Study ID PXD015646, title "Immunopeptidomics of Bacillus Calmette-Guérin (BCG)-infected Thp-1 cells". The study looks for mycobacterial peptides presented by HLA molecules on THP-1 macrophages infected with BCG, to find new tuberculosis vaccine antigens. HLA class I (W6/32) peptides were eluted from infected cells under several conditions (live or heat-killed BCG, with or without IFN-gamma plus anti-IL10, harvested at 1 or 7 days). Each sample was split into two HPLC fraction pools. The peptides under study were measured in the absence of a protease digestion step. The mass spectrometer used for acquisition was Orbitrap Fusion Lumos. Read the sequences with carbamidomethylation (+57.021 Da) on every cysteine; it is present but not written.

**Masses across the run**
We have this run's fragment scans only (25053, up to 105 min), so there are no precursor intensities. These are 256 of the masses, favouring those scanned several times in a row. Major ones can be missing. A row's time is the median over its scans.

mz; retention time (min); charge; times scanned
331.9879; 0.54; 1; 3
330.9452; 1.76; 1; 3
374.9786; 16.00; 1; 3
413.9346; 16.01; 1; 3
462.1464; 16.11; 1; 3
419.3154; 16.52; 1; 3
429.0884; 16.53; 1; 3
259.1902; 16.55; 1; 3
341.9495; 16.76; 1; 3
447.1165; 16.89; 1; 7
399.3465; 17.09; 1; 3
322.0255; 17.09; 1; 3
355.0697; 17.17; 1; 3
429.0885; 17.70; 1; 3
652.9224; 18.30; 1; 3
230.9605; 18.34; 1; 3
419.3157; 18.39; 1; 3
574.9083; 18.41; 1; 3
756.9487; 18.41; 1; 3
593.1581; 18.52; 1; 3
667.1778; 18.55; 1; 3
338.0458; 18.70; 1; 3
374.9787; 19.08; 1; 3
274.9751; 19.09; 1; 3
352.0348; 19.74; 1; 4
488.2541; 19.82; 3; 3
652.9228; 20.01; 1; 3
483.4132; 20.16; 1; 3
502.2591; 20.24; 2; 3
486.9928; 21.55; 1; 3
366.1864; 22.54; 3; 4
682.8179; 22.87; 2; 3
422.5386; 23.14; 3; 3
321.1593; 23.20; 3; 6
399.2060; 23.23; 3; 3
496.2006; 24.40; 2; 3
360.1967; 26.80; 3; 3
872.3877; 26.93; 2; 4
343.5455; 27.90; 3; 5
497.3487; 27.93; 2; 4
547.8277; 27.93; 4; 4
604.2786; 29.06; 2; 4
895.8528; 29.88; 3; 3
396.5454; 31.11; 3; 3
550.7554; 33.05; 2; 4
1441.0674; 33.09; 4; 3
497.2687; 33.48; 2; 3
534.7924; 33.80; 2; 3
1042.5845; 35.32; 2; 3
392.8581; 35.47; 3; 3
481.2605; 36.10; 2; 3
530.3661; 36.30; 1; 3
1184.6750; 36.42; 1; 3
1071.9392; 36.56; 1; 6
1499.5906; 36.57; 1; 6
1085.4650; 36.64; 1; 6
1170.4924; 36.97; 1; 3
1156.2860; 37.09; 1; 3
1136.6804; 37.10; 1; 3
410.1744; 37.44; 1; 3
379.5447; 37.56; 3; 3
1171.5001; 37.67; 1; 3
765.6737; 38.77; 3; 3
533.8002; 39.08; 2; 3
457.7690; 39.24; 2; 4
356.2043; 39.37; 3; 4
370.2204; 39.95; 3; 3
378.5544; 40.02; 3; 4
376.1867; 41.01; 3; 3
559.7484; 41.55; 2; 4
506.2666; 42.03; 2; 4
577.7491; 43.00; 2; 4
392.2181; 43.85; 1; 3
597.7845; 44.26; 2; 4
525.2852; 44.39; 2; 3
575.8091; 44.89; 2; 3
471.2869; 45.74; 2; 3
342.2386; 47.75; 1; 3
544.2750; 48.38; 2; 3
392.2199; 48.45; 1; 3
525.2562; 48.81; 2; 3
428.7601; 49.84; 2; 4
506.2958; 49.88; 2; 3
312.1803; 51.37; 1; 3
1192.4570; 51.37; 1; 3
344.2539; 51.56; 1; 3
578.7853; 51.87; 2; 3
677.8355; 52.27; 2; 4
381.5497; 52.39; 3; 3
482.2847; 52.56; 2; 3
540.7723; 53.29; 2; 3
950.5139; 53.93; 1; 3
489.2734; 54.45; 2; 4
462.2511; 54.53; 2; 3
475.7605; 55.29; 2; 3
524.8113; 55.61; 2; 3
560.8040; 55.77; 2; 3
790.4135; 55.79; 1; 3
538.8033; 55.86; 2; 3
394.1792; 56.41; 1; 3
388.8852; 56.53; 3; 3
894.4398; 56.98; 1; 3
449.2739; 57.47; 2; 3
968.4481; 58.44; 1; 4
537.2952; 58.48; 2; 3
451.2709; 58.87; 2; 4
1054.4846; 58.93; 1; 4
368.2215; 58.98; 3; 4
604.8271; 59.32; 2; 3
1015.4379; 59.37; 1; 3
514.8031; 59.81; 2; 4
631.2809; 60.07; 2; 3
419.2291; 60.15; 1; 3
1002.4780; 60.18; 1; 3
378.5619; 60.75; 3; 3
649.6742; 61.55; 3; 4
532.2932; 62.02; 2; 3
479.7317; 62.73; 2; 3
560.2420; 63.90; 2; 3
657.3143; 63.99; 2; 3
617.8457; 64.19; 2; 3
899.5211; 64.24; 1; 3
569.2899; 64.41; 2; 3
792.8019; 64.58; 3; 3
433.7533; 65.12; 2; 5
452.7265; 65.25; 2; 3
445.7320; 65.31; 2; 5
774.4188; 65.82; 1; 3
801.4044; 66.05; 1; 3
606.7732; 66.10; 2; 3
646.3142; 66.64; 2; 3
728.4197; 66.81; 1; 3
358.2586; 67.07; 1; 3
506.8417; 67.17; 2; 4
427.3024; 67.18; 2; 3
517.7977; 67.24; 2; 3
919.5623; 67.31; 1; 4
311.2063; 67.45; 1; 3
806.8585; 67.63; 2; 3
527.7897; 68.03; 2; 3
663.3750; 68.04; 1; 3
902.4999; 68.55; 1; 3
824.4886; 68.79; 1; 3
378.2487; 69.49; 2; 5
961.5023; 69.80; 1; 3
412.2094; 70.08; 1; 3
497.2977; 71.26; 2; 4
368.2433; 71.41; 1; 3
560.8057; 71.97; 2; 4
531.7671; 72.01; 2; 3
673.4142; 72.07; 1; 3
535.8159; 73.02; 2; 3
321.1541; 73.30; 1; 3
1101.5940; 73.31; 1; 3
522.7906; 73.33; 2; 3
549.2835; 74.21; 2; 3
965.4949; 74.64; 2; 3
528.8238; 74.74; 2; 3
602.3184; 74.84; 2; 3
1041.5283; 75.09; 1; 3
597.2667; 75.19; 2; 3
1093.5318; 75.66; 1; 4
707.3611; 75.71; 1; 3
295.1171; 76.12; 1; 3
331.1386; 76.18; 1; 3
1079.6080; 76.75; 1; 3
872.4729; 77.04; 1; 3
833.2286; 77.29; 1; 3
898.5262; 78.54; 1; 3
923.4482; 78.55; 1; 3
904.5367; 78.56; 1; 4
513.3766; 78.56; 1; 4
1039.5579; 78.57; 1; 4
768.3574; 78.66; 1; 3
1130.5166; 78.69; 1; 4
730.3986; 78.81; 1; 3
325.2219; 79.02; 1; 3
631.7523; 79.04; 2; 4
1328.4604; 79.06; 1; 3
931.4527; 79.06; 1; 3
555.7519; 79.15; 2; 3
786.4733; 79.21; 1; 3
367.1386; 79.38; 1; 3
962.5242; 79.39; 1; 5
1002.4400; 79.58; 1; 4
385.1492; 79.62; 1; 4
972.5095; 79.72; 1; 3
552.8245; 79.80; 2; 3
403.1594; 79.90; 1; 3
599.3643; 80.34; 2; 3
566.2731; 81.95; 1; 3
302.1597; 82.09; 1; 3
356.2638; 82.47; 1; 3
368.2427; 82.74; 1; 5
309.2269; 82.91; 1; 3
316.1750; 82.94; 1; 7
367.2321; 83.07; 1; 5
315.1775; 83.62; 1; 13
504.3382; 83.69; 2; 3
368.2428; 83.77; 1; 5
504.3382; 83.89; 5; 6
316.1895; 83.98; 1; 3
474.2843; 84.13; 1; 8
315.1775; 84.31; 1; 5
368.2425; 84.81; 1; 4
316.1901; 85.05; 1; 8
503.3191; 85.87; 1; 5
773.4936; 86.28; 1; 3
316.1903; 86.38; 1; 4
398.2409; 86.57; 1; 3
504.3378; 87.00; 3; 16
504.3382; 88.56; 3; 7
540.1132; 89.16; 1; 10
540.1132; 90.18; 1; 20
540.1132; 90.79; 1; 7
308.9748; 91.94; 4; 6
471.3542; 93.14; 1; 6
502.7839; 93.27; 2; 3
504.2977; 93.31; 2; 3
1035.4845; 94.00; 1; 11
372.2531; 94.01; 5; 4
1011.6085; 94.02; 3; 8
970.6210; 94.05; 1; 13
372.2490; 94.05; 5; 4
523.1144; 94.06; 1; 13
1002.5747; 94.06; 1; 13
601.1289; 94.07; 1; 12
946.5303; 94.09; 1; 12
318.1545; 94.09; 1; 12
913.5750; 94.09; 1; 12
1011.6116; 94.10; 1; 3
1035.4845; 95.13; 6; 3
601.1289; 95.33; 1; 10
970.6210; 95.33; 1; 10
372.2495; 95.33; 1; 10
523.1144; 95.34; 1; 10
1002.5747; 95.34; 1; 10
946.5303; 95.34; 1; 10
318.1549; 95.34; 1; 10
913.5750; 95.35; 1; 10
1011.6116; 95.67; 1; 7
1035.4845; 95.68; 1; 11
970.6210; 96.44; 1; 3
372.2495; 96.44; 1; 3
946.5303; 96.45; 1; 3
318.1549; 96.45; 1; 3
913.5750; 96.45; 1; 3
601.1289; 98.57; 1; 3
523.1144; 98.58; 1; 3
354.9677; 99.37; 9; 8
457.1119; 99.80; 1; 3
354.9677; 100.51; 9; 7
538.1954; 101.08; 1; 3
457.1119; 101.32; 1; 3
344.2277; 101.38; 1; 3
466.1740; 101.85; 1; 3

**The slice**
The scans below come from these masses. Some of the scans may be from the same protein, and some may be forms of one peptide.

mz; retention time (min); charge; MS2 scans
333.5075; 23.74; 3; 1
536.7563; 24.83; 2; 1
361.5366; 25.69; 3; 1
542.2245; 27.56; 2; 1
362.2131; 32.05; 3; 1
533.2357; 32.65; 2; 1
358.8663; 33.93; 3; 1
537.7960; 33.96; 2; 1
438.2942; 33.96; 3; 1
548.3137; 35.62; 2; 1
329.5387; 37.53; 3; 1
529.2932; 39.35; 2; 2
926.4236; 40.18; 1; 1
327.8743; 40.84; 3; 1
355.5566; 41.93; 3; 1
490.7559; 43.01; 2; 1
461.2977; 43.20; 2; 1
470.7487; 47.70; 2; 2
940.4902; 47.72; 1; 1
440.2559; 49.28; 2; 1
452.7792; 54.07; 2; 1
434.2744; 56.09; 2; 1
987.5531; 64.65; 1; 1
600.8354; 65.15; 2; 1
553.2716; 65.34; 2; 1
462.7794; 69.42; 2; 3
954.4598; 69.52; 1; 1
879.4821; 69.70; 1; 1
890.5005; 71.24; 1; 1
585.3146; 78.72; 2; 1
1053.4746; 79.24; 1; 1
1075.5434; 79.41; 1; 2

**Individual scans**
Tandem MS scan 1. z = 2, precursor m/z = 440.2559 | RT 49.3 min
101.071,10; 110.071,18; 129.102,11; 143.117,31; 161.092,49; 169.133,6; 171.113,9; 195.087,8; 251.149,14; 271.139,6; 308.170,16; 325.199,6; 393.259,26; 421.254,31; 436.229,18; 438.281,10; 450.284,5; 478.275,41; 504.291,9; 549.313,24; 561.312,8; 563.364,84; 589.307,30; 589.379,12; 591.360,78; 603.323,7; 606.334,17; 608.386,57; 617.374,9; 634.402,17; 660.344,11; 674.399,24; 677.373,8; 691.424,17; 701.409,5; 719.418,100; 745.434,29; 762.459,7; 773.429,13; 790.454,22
Candidate sequences:
1) GLLHGLQAA - 95%
Protein: Rho guanine nucleotide exchange factor 2 (ARHGEF2, Q92974, Homo sapiens)
Fragment matches:
ion	m/z
y2 +AA	161.092
b2 +GL	171.113
b4 +LH	421.254
b5 +G	478.275
b6 +L	591.360
b7 +Q	719.418
b8 +A	790.454
y3-H2O	271.139
b7-H2O	701.409
b8-NH3	773.429
a2	143.117
a4	393.259
a5	450.284
a6	563.364
a7	691.424
a8	762.459
int. HG	195.087
int. LH	251.149
int. LHG	308.170
int. HGLQ	436.229
imm. Q	101.071
imm. H	110.071

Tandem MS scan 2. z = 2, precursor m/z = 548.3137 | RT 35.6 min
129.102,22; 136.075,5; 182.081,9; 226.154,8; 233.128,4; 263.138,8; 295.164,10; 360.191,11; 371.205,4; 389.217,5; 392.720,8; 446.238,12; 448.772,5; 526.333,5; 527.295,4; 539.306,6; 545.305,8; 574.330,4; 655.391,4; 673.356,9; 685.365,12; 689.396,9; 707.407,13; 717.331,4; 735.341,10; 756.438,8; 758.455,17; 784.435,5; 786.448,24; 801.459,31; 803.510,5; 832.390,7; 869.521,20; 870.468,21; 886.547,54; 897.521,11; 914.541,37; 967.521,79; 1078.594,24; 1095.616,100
Candidate sequences:
1) KPYGKVQIY - 99%
Protein: Histone-lysine N-methyltransferase NSD2 (NSD2, O96028, Homo sapiens)
Fragment matches:
ion	m/z
y1 +Y	182.081
y2 +I	295.164
y6	707.407
y7 +Y	870.468
y8 +P	967.521
b2 +KP	226.154
b3 +Y	389.217
b4 +G	446.238
b5 +K	574.330
b7 +VQ	801.459
b8 +I	914.541
b3-H2O	371.205
b6-H2O	655.391
b7-NH3	784.435
b7-NH3++	392.720
b8-NH3	897.521
b8-H2O++	448.772
a8	886.547
prec-H2O++	539.306
prec	1095.616
int. PYGKV	545.305
imm. Y	136.075

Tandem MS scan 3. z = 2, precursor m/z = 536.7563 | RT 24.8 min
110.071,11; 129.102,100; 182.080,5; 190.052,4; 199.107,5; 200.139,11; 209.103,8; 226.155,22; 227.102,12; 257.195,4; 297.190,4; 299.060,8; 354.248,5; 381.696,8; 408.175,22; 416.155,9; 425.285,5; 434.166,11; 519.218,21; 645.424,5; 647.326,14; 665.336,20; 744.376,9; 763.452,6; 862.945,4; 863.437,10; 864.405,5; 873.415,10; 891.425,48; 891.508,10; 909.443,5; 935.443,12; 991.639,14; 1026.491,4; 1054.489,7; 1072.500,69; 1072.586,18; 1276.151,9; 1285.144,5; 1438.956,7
Candidate sequences:
1) HAKSGPSPEY - 99%
Protein: Atos homolog protein A (ATOSA, Q32MH5, Homo sapiens)
Fragment matches:
ion	m/z
y1 +Y	182.080
y3 +PE	408.175
y8	864.405
y9 +A	935.443
b2 +HA	209.103
b7	665.336
b8++ +P	381.696
b9 +E	891.425
b7-H2O	647.326
b8-H2O	744.376
b9-H2O	873.415
a9	863.437
prec	1072.500
imm. H	110.071

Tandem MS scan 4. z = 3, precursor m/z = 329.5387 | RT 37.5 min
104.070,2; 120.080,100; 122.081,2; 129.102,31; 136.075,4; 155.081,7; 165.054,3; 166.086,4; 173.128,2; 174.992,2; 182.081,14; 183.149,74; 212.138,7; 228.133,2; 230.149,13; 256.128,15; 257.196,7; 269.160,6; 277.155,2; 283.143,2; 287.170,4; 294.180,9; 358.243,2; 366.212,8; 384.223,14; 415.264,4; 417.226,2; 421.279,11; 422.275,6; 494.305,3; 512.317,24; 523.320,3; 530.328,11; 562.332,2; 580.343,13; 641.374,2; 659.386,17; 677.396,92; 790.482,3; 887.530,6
Candidate sequences:
1) VPIPGTKKF - 99%
Protein: Protein-arginine deiminase type-2 (PADI2, Q9Y2J8, Homo sapiens)
Fragment matches:
ion	m/z
y1 +F	166.086
y2 +K	294.180
y3 +K	422.275
y4 +T	523.320
y5 +G	580.343
y6 +P	677.396
y7 +I	790.482
y8 +P	887.530
y2-NH3	277.155
y5-H2O	562.332
y6-H2O	659.386
int. PG	155.081
int. TK-H2O	212.138
int. TK	230.149
int. PGT	256.128
int. KK	257.196
int. GTK-H2O	269.160
int. GTK	287.170
int. TKK	358.243
int. PGTK	384.223
int. GTKK	415.264
int. PGTKK	512.317
imm. F	120.080

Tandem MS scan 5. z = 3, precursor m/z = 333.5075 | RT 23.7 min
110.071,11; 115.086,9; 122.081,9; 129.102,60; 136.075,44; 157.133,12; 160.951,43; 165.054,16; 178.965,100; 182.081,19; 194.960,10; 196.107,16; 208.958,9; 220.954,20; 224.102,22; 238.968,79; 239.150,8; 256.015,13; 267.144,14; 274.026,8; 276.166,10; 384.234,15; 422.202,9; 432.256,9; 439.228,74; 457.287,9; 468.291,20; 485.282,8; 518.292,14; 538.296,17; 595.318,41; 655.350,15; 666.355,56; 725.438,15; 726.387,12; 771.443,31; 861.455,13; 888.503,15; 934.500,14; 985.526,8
Candidate sequences: no reliable match

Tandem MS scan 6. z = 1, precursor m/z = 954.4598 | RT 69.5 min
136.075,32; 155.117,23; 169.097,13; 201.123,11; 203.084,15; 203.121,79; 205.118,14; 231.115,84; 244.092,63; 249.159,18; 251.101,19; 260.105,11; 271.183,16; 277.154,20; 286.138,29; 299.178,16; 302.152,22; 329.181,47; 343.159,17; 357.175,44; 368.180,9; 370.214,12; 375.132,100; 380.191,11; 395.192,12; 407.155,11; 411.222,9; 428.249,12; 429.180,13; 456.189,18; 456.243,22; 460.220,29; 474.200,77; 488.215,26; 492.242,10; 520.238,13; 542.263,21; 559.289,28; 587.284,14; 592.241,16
Candidate sequences:
1) VMAGDIYSV - 99%
Protein: Perilipin-2 (PLIN2, Q99541, Homo sapiens)
Fragment matches:
ion	m/z
y2 +SV	205.118
y3 +Y	368.180
b2 +VM	231.115
b3 +A	302.152
b5 +GD	474.200
b6 +I	587.284
b5-H2O	456.189
a2	203.121
a6	559.289
int. AGD	244.092
int. MAG	260.105
int. GDI	286.138
int. AGDI	357.175
int. MAGD	375.132
imm. Y	136.075

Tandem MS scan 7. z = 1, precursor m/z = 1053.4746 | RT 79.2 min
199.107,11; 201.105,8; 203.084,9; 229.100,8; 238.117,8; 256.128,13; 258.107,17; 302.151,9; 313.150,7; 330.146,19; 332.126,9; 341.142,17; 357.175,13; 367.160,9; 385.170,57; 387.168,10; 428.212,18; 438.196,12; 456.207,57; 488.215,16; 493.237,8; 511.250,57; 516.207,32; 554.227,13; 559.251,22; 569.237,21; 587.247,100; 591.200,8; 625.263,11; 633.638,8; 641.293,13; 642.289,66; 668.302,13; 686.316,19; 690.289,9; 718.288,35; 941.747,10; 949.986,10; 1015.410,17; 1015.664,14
Candidate sequences:
1) MPTGEAMVAF - 99%
Protein: RNA-binding protein 12 (RBM12, Q9NTZ6, Homo sapiens)
Fragment matches:
ion	m/z
b2 +MP	229.100
b3 +T	330.146
b4 +G	387.168
b5 +E	516.207
b6 +A	587.247
b7 +M	718.288
b6-H2O	569.237
a2	201.105
a3	302.151
a5	488.215
a6	559.251
a7	690.289
int. PTG-H2O	238.117
int. PTG	256.128
int. GEA	258.107
int. EAM	332.126
int. PTGE	385.170
int. PTGEA	456.207

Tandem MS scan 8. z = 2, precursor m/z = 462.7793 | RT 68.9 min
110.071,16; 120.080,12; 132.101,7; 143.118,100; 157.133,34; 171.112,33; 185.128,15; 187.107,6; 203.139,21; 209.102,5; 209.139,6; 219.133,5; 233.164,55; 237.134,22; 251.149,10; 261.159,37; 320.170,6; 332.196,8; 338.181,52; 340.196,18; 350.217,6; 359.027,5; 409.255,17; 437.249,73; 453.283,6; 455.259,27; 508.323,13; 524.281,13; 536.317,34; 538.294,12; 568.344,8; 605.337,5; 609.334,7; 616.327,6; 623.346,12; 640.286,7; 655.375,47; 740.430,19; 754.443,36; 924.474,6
Candidate sequences:
1) GLVSIHVSL - 90%
2) VAVSLSVHI - 10%
Protein: Protein-arginine deiminase type-2 (PADI2, Q9Y2J8, Homo sapiens)
Fragment matches (top candidate):
ion	m/z
y1 +L	132.101
y2 +S	219.133
y4 +HV	455.259
y5 +I	568.344
y6 +S	655.375
y7 +V	754.443
b2 +GL	171.112
y4-H2O	437.249
a2	143.118
int. VS	187.107
int. HV-CO	209.139
int. HV	237.134
int. IH	251.149
int. SIH-H2O	320.170
int. SIH	338.181
int. IHV	350.217
imm. H	110.071

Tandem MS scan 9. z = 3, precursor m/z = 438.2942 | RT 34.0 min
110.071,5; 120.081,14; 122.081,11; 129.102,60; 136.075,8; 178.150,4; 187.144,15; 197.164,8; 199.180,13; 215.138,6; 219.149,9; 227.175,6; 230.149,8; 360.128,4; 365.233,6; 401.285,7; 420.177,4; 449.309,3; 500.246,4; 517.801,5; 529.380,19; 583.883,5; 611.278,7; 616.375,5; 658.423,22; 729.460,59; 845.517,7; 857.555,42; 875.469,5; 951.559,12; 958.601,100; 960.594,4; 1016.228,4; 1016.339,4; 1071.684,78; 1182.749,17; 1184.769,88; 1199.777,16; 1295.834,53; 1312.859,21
Candidate sequences:
1) KLITKAEKIRL - 99%
Protein: La-related protein 7 (LARP7, Q4G0J3, Homo sapiens)
Fragment matches:
ion	m/z
y3 +IRL	401.285
y4 +K	529.380
y5 +E	658.423
y6 +A	729.460
y6++	365.233
y7 +K	857.555
y8 +T	958.601
y9 +I	1071.684
y10 +L	1184.769
y10-H2O++	583.883
prec	1312.859
int. IT-CO	187.144
int. LI-CO	199.180
int. IT	215.138
int. LI	227.175
int. TK	230.149

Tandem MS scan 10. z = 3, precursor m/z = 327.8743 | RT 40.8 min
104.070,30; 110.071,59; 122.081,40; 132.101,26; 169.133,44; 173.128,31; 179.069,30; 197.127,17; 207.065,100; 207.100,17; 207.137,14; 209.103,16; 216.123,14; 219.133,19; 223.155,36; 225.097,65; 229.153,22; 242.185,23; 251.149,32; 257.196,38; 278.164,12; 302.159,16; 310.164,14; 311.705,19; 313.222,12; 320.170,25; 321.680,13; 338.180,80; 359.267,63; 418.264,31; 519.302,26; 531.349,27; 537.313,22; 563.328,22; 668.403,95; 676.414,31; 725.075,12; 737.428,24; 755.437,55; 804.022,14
Candidate sequences:
1) ILSHIKASL - 65%
2) HLSLLKSAL - 30%
Protein: Vacuolar protein sorting-associated protein 51 homolog (VPS51, Q9UID3, Homo sapiens), if the peptide is right
Fragment matches (top candidate):
ion	m/z
y1 +L	132.101
y2 +S	219.133
y4 +KA	418.264
y5 +I	531.349
y6 +H	668.403
y7 +S	755.437
y7-H2O	737.428
int. IKA	313.222
int. LSH-H2O	320.170
int. LSH	338.180
imm. H	110.071

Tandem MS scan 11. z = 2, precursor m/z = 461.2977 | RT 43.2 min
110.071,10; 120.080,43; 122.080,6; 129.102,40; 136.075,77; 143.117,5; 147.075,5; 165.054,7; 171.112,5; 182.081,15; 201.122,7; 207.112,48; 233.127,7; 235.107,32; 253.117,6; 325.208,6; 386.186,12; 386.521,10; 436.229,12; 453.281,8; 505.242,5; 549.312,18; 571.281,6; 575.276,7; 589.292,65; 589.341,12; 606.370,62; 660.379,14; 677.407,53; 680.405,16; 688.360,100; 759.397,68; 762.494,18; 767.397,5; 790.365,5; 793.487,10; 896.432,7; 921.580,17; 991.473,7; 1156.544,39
Candidate sequences:
1) KLAGVHALL - 99%
Protein: Vacuolar protein sorting-associated protein 51 homolog (VPS51, Q9UID3, Homo sapiens)
Fragment matches:
ion	m/z
y4	453.281
y7 +AGV	680.405
y8 +L	793.487
b6	606.370
b7 +A	677.407
b6-NH3	589.341
b7-NH3	660.379
prec	921.580
imm. H	110.071

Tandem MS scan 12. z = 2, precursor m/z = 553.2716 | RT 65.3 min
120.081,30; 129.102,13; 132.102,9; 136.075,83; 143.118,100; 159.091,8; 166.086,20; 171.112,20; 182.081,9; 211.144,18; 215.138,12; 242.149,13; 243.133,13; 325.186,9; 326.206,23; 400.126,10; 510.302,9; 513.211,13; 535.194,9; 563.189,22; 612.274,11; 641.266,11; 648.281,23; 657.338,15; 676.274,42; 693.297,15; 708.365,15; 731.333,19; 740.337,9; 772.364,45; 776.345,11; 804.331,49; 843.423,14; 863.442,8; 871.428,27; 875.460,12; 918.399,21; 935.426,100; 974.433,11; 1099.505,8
Candidate sequences:
1) GLYDM[+15.9949]HIQL - 99%
Protein: H(+)/Cl(-) exchange transporter 7 (CLCN7, P51798, Homo sapiens)
Fragment matches:
ion	m/z
y1 +L	132.102
y4 +HIQ	510.302
y5 +M[+15.9949]	657.338
y6 +D	772.364
y7 +Y	935.426
b2 +GL	171.112
b8	974.433
y2-H2O	242.149
y2-NH3	243.133
y6-CH4SO	708.365
y7-CH4SO	871.428
y7-NH3	918.399
a2	143.118
int. DM[+15.9949]H	400.126
int. DM[+15.9949]HI	513.211
int. YDM[+15.9949]H	563.189
imm. Y	136.075

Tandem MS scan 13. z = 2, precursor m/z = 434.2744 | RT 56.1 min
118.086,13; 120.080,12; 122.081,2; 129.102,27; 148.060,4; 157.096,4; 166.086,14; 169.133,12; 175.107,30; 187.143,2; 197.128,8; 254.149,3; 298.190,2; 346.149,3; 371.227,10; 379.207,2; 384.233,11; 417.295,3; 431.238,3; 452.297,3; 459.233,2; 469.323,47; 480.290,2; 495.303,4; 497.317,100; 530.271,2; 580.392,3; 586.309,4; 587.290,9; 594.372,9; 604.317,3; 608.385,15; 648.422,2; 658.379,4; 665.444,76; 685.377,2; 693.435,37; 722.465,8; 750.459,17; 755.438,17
Candidate sequences:
1) RLGGIPVGV - 90%
Protein: Acetyl-CoA carboxylase 1 (ACACA, Q13085, Homo sapiens) (or a close relative)
Fragment matches:
ion	m/z
y1 +V	118.086
y2 +G	175.107
y4 +PV	371.227
b4	384.233
b5 +I	497.317
b6 +P	594.372
b7 +V	693.435
b8 +G	750.459
y2-H2O	157.096
b5-NH3	480.290
a5	469.323
a7	665.444
a8	722.465
int. PV-CO	169.133
int. PV	197.128
int. PVG	254.149

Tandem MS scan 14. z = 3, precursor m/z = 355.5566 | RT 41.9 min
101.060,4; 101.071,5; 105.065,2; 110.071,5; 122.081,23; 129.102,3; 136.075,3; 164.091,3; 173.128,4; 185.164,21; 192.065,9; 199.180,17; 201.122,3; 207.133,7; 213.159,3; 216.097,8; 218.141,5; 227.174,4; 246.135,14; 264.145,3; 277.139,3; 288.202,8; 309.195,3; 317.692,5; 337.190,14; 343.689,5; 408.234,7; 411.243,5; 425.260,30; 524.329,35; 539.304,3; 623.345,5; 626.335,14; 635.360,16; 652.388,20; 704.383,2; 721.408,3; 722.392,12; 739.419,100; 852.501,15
Candidate sequences:
1) VLLSQVHRL - 99%
Protein: Regulatory-associated protein of mTOR (RPTOR, Q8N122, Homo sapiens)
Fragment matches:
ion	m/z
y2 +RL	288.202
y3 +H	425.260
y4 +V	524.329
y5 +Q	652.388
y6 +S	739.419
y7 +L	852.501
b2 +VL	213.159
y3-NH3	408.234
y5-NH3	635.360
y6-H2O	721.408
y6-NH3	722.392
a2	185.164
int. LS-CO	173.128
int. LL-CO	199.180
int. LS	201.122
int. SQ	216.097
int. LL	227.174
imm. Q	101.071
imm. H	110.071

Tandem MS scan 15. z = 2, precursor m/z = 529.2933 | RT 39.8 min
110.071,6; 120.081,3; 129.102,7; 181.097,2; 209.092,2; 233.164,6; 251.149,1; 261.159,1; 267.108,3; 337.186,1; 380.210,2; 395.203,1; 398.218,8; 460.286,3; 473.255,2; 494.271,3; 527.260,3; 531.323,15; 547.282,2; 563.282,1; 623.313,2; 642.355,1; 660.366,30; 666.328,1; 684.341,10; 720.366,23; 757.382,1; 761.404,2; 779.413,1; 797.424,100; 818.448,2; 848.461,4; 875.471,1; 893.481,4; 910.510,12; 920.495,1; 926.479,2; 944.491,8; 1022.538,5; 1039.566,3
Candidate sequences:
1) FLHEATARL - 99%
Protein: Sterol regulatory element-binding protein 1 (SREBF1, P36956, Homo sapiens)
Fragment matches:
ion	m/z
y4	460.286
y5 +A	531.323
y6 +E	660.366
y7 +H	797.424
y8 +L	910.510
b2 +FL	261.159
b3 +H	398.218
b4 +E	527.260
b8	926.479
y6-H2O	642.355
y7-H2O	779.413
y8-NH3	893.481
b3-H2O	380.210
a2	233.164
int. LH	251.149
int. HE	267.108
imm. H	110.071
imm. F	120.081

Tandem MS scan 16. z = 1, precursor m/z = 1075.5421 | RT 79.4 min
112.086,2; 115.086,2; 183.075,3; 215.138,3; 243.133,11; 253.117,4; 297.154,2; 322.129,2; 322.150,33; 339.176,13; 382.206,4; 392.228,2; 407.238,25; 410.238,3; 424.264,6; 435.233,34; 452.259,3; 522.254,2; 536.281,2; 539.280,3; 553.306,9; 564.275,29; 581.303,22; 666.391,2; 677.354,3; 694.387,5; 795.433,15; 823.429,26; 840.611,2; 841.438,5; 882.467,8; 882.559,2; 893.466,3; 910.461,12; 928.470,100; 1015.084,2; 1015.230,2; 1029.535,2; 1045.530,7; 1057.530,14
Candidate sequences:
1) [-17.0265]-QARIEIESF - 99%
Protein: Endoplasmic reticulum chaperone BiP (HSPA5, P11021, Homo sapiens)
Fragment matches:
ion	m/z
y2 +SF	253.117
y7	893.466
b2 +[-17.0265]-QA	183.075
b3 +R	339.176
b4 +I	452.259
b5 +E	581.303
b6 +I	694.387
b7 +E	823.429
b8 +S	910.461
b4-NH3	435.233
b5-NH3	564.275
b6-NH3	677.354
a4	424.264
a5	553.306
a6	666.391
a7	795.433
a8	882.467
prec-H2O	1057.530
imm. R-NH3	112.086

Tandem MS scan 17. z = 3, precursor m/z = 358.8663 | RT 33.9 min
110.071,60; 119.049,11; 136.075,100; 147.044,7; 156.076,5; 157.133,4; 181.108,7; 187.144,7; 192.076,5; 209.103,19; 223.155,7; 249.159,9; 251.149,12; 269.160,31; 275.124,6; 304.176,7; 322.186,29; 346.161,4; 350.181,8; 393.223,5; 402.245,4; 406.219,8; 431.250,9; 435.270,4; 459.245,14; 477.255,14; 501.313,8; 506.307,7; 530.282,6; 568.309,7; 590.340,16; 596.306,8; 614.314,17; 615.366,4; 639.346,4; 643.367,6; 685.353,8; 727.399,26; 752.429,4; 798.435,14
Candidate sequences:
1) YLAHLAHHL - 99%
Protein: Nucleolar protein 6 (NOL6, Q9H6R4, Homo sapiens)
Fragment matches:
ion	m/z
y2 +HL	269.160
y3 +H	406.219
y4 +A	477.255
y5 +L	590.340
y6 +H	727.399
y7 +A	798.435
y2-H2O	251.149
y4-H2O	459.245
a2	249.159
int. AH-CO	181.108
int. AH	209.103
int. HH	275.124
int. LAH	322.186
int. AHH	346.161
int. AHLA	393.223
int. LAHL	435.270
imm. H	110.071
imm. Y	136.075

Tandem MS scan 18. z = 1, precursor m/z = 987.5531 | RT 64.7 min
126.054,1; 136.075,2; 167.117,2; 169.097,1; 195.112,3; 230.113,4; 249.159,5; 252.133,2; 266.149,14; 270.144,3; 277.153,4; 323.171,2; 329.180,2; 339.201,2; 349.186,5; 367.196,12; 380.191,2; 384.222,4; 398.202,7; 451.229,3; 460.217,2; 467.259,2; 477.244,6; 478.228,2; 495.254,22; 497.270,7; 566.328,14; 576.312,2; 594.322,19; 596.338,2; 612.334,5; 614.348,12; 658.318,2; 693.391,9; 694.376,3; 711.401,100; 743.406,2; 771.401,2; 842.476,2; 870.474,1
Candidate sequences:
1) YLPPATQVV - 99%
Protein: Eukaryotic initiation factor 4A-III (EIF4A3, P38919, Homo sapiens)
Fragment matches:
ion	m/z
y6	614.348
y7 +P	711.401
b2 +YL	277.153
b7	771.401
b8 +V	870.474
y6-H2O	596.338
y7-H2O	693.391
y7-NH3	694.376
a2	249.159
a7	743.406
a8	842.476
int. PP-CO	167.117
int. PA	169.097
int. PP	195.112
int. TQ	230.113
int. PAT-H2O	252.133
int. PPA	266.149
int. PAT	270.144
int. TQV	329.180
int. PPAT	367.196
int. PATQ	398.202
int. PPATQ	495.254
int. PATQV	497.270
int. PPATQV	594.322
imm. Y	136.075

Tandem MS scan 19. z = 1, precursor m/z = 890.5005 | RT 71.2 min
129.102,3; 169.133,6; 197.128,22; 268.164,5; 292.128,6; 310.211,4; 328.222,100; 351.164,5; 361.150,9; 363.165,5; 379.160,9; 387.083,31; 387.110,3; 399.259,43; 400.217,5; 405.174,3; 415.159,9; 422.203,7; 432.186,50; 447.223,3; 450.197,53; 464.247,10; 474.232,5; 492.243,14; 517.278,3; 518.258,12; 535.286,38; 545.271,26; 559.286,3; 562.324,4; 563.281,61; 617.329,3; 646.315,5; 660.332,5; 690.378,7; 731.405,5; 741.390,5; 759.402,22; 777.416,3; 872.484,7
Candidate sequences:
1) ISAGYAPVL - 60%
2) GFSSIAPVI - 40%
Protein: Elongation factor 1-alpha 1 (EEF1A1, P68104, Homo sapiens) (or a close relative), if the peptide is right
Fragment matches (top candidate):
ion	m/z
y3 +PVL	328.222
y4 +A	399.259
y5 +Y	562.324
y7 +AG	690.378
y8 +S	777.416
b5	492.243
b6 +A	563.281
b7 +P	660.332
b8 +V	759.402
y3-H2O	310.211
b5-H2O	474.232
b6-H2O	545.271
b8-H2O	741.390
a5	464.247
a6	535.286
a8	731.405
prec-H2O	872.484
int. PV-CO	169.133
int. PV	197.128
int. APV	268.164
int. AGY	292.128
int. AGYA	363.165
int. SAGY	379.160

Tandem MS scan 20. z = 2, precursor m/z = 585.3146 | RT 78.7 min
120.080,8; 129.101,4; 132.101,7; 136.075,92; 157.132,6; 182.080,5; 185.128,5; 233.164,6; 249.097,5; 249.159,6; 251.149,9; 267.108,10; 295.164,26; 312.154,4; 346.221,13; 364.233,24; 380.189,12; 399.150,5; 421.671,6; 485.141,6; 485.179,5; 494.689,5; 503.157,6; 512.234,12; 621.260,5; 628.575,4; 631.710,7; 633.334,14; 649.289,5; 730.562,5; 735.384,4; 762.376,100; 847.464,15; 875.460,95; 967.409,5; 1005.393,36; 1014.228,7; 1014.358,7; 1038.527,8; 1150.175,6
Candidate sequences:
1) HLLPGDELYL - 99%
Protein: Acyl-coenzyme A diphosphatase NUDT19 (NUDT19, A8MXV4, Homo sapiens)
Fragment matches:
ion	m/z
y1 +L	132.101
y2 +Y	295.164
b2 +HL	251.149
b3 +L	364.233
b6 +PGD	633.334
b7 +E	762.376
b8 +L	875.460
b9 +Y	1038.527
b3-H2O	346.221
a8	847.464
int. PGDE	399.150
int. PGDEL	512.234
imm. Y	136.075

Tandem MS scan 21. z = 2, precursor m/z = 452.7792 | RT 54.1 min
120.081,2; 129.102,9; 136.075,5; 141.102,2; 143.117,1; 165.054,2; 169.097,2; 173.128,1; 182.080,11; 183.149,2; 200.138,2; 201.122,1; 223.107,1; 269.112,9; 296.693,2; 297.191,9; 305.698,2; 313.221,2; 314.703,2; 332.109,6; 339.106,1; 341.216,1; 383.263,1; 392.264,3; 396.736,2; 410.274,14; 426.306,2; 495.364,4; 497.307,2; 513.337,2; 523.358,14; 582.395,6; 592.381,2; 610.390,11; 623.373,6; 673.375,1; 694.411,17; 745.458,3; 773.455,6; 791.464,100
Candidate sequences:
1) IPAKILSY - 99%
Protein: DNA topoisomerase 1 (TOP1, P11387, Homo sapiens)
Fragment matches:
ion	m/z
y1 +Y	182.080
y2 +S	269.112
y5 +KIL	623.373
y6 +A	694.411
y7 +P	791.464
b4	410.274
b5 +I	523.358
y7-H2O	773.455
b4-H2O	392.264
a2	183.149
a5	495.364
int. PA-CO	141.102
int. PA	169.097
int. LS-CO	173.128
int. AK	200.138
int. LS	201.122
int. PAK	297.191
int. AKI	313.221
int. AKIL	426.306
int. PAKILS	610.390
imm. Y	136.075

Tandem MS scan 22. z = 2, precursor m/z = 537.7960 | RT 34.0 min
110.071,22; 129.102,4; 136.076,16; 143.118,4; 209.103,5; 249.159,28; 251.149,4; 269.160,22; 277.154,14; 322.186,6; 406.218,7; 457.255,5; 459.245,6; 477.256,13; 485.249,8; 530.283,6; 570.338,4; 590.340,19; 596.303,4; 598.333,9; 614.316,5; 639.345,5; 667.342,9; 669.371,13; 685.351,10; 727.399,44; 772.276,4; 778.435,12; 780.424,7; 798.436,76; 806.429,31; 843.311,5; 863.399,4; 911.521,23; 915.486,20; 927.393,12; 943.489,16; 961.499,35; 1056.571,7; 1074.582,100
The same neutral mass as scan 17, at another charge and at about the same time. Shared peaks include scan 17's y2, y3, y4, y5, y6 and y7.
Candidate sequences:
1) YLAHLAHHL - 99%
Protein: Nucleolar protein 6 (NOL6, Q9H6R4, Homo sapiens)
Fragment matches:
ion	m/z
y2 +HL	269.160
y3 +H	406.218
y4 +A	477.256
y5 +L	590.340
y6 +H	727.399
y7 +A	798.436
y8 +L	911.521
b2 +YL	277.154
b4 +AH	485.249
b5 +L	598.333
b6 +A	669.371
b7 +H	806.429
b8 +H	943.489
y2-H2O	251.149
y4-H2O	459.245
a2	249.159
a4	457.255
a5	570.338
a7	778.435
prec	1074.582
int. AH	209.103
int. LAH	322.186
imm. H	110.071
imm. Y	136.076

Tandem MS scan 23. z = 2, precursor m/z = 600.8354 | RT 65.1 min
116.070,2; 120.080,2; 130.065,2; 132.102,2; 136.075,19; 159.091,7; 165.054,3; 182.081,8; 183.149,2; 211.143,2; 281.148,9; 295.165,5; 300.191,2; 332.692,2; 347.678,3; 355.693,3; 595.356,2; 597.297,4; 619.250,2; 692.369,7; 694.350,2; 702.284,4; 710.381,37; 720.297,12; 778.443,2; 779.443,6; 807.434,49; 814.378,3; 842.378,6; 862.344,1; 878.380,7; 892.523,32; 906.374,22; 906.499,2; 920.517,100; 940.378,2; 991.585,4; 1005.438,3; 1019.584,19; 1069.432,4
Candidate sequences:
1) LPREVDPLVY - 90%
2) IPRDDPLVLY - 5%
Protein: 26S proteasome regulatory subunit 10B (PSMC6, P62333, Homo sapiens)
Fragment matches (top candidate):
ion	m/z
y1 +Y	182.081
y2 +V	281.148
b2 +LP	211.143
b5 +REV	595.356
b6 +D	710.381
b6++	355.693
b7 +P	807.434
b8 +L	920.517
b9 +V	1019.584
b6-H2O	692.369
a2	183.149
a7	779.443
a8	892.523
a9	991.585
int. PREVD	597.297
int. PREVDP	694.350
imm. Y	136.075

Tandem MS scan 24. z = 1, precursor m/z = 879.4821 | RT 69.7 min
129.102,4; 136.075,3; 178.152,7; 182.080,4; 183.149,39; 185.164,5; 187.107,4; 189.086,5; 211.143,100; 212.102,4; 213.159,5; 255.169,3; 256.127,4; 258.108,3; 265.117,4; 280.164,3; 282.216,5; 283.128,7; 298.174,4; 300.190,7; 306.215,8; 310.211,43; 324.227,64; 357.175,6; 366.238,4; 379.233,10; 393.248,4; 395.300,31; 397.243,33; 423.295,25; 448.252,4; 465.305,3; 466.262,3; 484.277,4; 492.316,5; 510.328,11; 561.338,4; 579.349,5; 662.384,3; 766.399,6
Candidate sequences:
1) LPLVSSTY - 99%
Protein: Perilipin-2 (PLIN2, Q99541, Homo sapiens)
Fragment matches:
ion	m/z
y1 +Y	182.080
y2 +T	283.128
y7	766.399
b2 +LP	211.143
b3 +L	324.227
b4 +V	423.295
b5 +S	510.328
y2-H2O	265.117
b5-H2O	492.316
b6-H2O	579.349
a2	183.149
a4	395.300
int. LV-CO	185.164
int. VS	187.107
int. ST	189.086
int. LV	213.159
int. LVS	300.190
int. PLV	310.211
int. PLVS	397.243
int. PLVSS	484.277
imm. Y	136.075

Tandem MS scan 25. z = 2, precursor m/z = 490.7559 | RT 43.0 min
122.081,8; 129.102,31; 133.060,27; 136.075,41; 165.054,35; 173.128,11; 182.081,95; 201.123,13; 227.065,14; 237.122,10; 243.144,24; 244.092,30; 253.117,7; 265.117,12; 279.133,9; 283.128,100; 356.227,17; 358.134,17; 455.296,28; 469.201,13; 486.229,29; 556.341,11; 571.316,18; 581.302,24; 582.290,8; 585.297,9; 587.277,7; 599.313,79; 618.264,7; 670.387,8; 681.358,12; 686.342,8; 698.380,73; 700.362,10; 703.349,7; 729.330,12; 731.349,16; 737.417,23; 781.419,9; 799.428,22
Candidate sequences:
1) DQNKIVTY - 99%
Protein: DNA polymerase delta subunit 3 (POLD3, Q15054, Homo sapiens)
Fragment matches:
ion	m/z
y1 +Y	182.081
y2 +T	283.128
y6	737.417
b2 +DQ	244.092
b3 +N	358.134
b4 +K	486.229
b5 +I	599.313
b6 +V	698.380
b7 +T	799.428
y2-H2O	265.117
b2-NH3	227.065
b4-NH3	469.201
b5-H2O	581.302
b5-NH3	582.290
b6-NH3	681.358
b7-H2O	781.419
a5	571.316
a6	670.387
int. VT-CO	173.128
int. VT	201.123
int. NK	243.144
int. NKI	356.227
int. NKIV	455.296
imm. Y	136.075

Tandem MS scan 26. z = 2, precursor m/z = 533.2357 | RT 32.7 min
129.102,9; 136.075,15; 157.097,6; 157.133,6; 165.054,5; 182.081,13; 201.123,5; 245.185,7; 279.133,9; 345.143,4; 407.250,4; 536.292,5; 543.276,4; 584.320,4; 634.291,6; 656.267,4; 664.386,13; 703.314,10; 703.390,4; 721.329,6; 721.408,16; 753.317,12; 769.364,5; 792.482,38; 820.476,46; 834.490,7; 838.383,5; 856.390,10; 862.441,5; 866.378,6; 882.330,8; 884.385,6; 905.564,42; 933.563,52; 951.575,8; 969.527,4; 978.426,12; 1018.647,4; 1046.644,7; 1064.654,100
Candidate sequences:
1) SPQPHSSYY - 99%
Protein: Kinase D-interacting substrate of 220 kDa (KIDINS220, Q9ULH0, Homo sapiens)
Fragment matches:
ion	m/z
y1 +Y	182.081
y2 +Y	345.143
y5 +HSS	656.267
y6 +P	753.317
y8 +PQ	978.426
b6	634.291
b7 +S	721.329
b8 +Y	884.385
b7-H2O	703.314
b8-H2O	866.378
a2	157.097
a8	856.390
imm. Y	136.075

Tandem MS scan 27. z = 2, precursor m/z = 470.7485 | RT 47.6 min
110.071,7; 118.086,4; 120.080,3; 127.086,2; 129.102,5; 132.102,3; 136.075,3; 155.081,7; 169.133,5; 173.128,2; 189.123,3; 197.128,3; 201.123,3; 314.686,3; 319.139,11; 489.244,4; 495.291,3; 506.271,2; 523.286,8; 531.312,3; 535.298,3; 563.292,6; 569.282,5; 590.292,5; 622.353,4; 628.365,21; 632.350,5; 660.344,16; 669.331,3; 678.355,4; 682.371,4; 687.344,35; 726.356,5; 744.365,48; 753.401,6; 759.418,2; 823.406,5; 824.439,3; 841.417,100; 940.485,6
Candidate sequences:
1) VPGPTGLHY - 99%
Protein: Zinc finger MIZ domain-containing protein 2 (ZMIZ2, Q8NF64, Homo sapiens)
Fragment matches:
ion	m/z
y2 +HY	319.139
y4 +GL	489.244
y5 +T	590.292
y6 +P	687.344
y7 +G	744.365
y8 +P	841.417
b2 +VP	197.128
b7	622.353
b8 +H	759.418
y6-H2O	669.331
y7-H2O	726.356
y8-H2O	823.406
a2	169.133
prec	940.485
int. PG-CO	127.086
int. PG	155.081
int. PTGLH	506.271
int. PGPTGL	523.286
imm. H	110.071
imm. Y	136.075

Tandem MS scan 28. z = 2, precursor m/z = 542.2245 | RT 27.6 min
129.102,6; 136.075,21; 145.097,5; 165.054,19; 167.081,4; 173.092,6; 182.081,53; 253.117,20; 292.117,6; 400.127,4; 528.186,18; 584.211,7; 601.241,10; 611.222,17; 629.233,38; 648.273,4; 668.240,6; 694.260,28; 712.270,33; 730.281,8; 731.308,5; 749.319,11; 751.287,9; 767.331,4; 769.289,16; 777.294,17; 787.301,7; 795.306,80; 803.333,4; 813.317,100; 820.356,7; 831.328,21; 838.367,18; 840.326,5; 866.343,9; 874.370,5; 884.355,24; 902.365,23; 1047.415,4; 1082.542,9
Candidate sequences:
1) HDM[+15.9949]QTTTAY - 99%
Protein: Tumor protein D53 (TPD52L1, Q16890, Homo sapiens)
Fragment matches:
ion	m/z
y1 +Y	182.081
y2 +A	253.117
b3 +HDM[+15.9949]	400.127
b4 +Q	528.186
b5 +T	629.233
b6 +T	730.281
b7 +T	831.328
b8 +A	902.365
b5-H2O	611.222
b6-H2O	712.270
b7-CH4SO	767.331
b7-H2O	813.317
b8-CH4SO	838.367
b8-H2O	884.355
a5	601.241
a7	803.333
a8	874.370
int. TA-CO	145.097
int. TA	173.092
imm. Y	136.075

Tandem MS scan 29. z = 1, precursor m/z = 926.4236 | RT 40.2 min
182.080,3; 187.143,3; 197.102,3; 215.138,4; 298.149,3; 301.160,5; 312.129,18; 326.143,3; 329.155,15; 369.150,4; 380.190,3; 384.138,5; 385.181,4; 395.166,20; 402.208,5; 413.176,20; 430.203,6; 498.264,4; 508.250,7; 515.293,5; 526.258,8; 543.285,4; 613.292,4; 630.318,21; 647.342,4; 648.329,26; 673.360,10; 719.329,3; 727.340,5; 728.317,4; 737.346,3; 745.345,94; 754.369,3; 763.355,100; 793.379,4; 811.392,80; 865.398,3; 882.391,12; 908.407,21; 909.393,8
Candidate sequences:
1) DGRTLSDY - 99%
Protein: Ubiquitin-ribosomal protein eL40 fusion protein (UBA52, P62987, Homo sapiens) (or a close relative)
Fragment matches:
ion	m/z
y1 +Y	182.080
y3 +SD	384.138
y6 +RTL	754.369
y7 +G	811.392
b3 +DGR	329.155
b4 +T	430.203
b5 +L	543.285
b6 +S	630.318
b7 +D	745.345
y6-NH3	737.346
y7-H2O	793.379
b4-NH3	413.176
b5-NH3	526.258
b6-NH3	613.292
b7-H2O	727.340
b7-NH3	728.317
a3	301.160
a4	402.208
a5	515.293
prec-H2O	908.407
prec-NH3	909.393
int. TL-CO	187.143
int. TL	215.138

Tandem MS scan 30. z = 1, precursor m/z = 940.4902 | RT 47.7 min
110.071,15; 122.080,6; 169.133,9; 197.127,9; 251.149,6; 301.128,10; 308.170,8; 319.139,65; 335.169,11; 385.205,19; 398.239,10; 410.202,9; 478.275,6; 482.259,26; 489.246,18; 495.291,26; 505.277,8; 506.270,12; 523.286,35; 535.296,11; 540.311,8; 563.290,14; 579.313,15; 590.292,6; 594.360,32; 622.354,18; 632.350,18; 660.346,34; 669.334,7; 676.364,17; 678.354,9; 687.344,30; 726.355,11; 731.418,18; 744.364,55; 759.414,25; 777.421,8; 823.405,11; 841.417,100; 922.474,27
The same neutral mass as scan 27, in a different charge state and at about the same time. Recurring here: scan 27's b7, b8, y2, y4, y5, y6, y7 and y8.
Candidate sequences:
1) VPGPTGLHY - 99%
Protein: Zinc finger MIZ domain-containing protein 2 (ZMIZ2, Q8NF64, Homo sapiens)
Fragment matches:
ion	m/z
y2 +HY	319.139
y4 +GL	489.246
y5 +T	590.292
y6 +P	687.344
y7 +G	744.364
y8 +P	841.417
b2 +VP	197.127
b7	622.354
b8 +H	759.414
y2-H2O	301.128
y6-H2O	669.334
y7-H2O	726.355
y8-H2O	823.405
a2	169.133
a7	594.360
a8	731.418
prec-H2O	922.474
int. LH	251.149
int. GLH	308.170
int. PGPTG	410.202
int. PTGLH	506.270
int. PGPTGL	523.286
imm. H	110.071

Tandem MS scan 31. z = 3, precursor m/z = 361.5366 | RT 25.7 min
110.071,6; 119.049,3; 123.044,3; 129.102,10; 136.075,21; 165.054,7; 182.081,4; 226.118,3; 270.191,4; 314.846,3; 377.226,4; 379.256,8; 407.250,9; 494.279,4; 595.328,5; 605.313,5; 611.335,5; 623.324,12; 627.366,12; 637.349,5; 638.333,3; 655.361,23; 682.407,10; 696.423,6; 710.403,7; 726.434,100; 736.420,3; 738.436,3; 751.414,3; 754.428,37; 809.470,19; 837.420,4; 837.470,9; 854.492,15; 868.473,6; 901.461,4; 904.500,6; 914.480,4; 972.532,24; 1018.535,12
Candidate sequences:
1) RLHSEVDKV - 90%
Protein: Phosphatidylinositol 3,4,5-trisphosphate 5-phosphatase 2 (INPPL1, O15357, Homo sapiens)
Fragment matches:
ion	m/z
b2 +RL	270.191
b3 +H	407.250
b4 +S	494.279
b5 +E	623.324
b7 +VD	837.420
b5-H2O	605.313
a3	379.256
a5	595.328
imm. H	110.071

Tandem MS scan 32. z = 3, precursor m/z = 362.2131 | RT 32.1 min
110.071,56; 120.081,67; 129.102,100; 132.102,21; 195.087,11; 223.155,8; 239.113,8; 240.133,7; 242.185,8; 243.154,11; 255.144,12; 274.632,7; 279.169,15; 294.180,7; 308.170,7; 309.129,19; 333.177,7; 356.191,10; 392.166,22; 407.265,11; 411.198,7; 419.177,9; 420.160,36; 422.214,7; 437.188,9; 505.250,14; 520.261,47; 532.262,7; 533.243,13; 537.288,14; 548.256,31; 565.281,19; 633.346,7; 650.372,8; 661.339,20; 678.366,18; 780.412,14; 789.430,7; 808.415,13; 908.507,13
Candidate sequences:
1) KQNGHIKFL - 99%
Protein: Signal peptidase complex catalytic subunit SEC11A (SEC11A, P67812, Homo sapiens) (or a close relative)
Fragment matches:
ion	m/z
y1 +L	132.102
y2 +F	279.169
y3 +K	407.265
b5	565.281
b6 +I	678.366
b2-NH3	240.133
b2-H2O++	120.081
b4-NH3	411.198
b5-NH3	548.256
b5-NH3++	274.632
b6-NH3	661.339
b7-NH3	789.430
a5	537.288
a6	650.372
int. GHI	308.170
int. NGH	309.129
int. NGHI	422.214
int. QNGH	437.188
imm. H	110.071

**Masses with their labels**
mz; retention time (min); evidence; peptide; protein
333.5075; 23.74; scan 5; unknown; -
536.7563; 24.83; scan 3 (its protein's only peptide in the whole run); HAKSGPSPEY; ATOSA (rests on one peptide)
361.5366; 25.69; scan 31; RLHSEVDKV; INPPL1
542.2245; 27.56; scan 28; HDM[+15.9949]QTTTAY; TPD52L1
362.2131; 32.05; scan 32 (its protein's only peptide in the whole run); KQNGHIKFL; SEC11A (or a close relative) (rests on one peptide)
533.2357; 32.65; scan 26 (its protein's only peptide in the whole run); SPQPHSSYY; KIDINS220 (rests on one peptide)
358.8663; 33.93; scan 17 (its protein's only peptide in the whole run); YLAHLAHHL; NOL6 (rests on one peptide)
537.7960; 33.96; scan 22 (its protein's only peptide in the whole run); YLAHLAHHL; NOL6 (rests on one peptide)
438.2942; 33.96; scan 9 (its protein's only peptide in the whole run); KLITKAEKIRL; LARP7 (rests on one peptide)
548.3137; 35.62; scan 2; KPYGKVQIY; NSD2
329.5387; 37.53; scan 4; VPIPGTKKF; PADI2
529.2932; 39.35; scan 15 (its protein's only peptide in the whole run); FLHEATARL; SREBF1 (rests on one peptide)
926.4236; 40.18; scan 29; DGRTLSDY; UBA52 (or a close relative)
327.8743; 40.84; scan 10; ILSHIKASL (uncertain); VPS51, if the peptide is right
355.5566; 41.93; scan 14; VLLSQVHRL; RPTOR
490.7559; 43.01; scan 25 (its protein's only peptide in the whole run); DQNKIVTY; POLD3 (rests on one peptide)
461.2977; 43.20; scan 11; KLAGVHALL; VPS51
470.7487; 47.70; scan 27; VPGPTGLHY; ZMIZ2
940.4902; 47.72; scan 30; VPGPTGLHY; ZMIZ2
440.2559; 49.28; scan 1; GLLHGLQAA; ARHGEF2
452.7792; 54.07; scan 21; IPAKILSY; TOP1
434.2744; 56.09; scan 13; RLGGIPVGV; ACACA (or a close relative)
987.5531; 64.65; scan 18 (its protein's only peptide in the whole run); YLPPATQVV; EIF4A3 (rests on one peptide)
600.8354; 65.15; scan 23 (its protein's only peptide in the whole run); LPREVDPLVY; PSMC6 (rests on one peptide)
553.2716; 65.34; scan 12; GLYDM[+15.9949]HIQL; CLCN7
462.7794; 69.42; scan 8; GLVSIHVSL; PADI2
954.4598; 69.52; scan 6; VMAGDIYSV; PLIN2
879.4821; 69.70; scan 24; LPLVSSTY; PLIN2
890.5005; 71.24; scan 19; ISAGYAPVL (uncertain); EEF1A1 (or a close relative), if the peptide is right
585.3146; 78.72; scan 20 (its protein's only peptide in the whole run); HLLPGDELYL; NUDT19 (rests on one peptide)
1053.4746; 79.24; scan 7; MPTGEAMVAF; RBM12
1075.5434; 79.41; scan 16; [-17.0265]-QARIEIESF; HSPA5

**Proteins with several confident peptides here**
- Scans 4 and 8: 2 peptides of Protein-arginine deiminase type-2 (PADI2, Q9Y2J8, Homo sapiens). These scans cover residues 264-272 and 479-487 of its 665 residues.
- Scans 6 and 24: 2 peptides of Perilipin-2 (PLIN2, Q99541, Homo sapiens). These scans cover residues 19-26 and 348-356 of its 437 residues.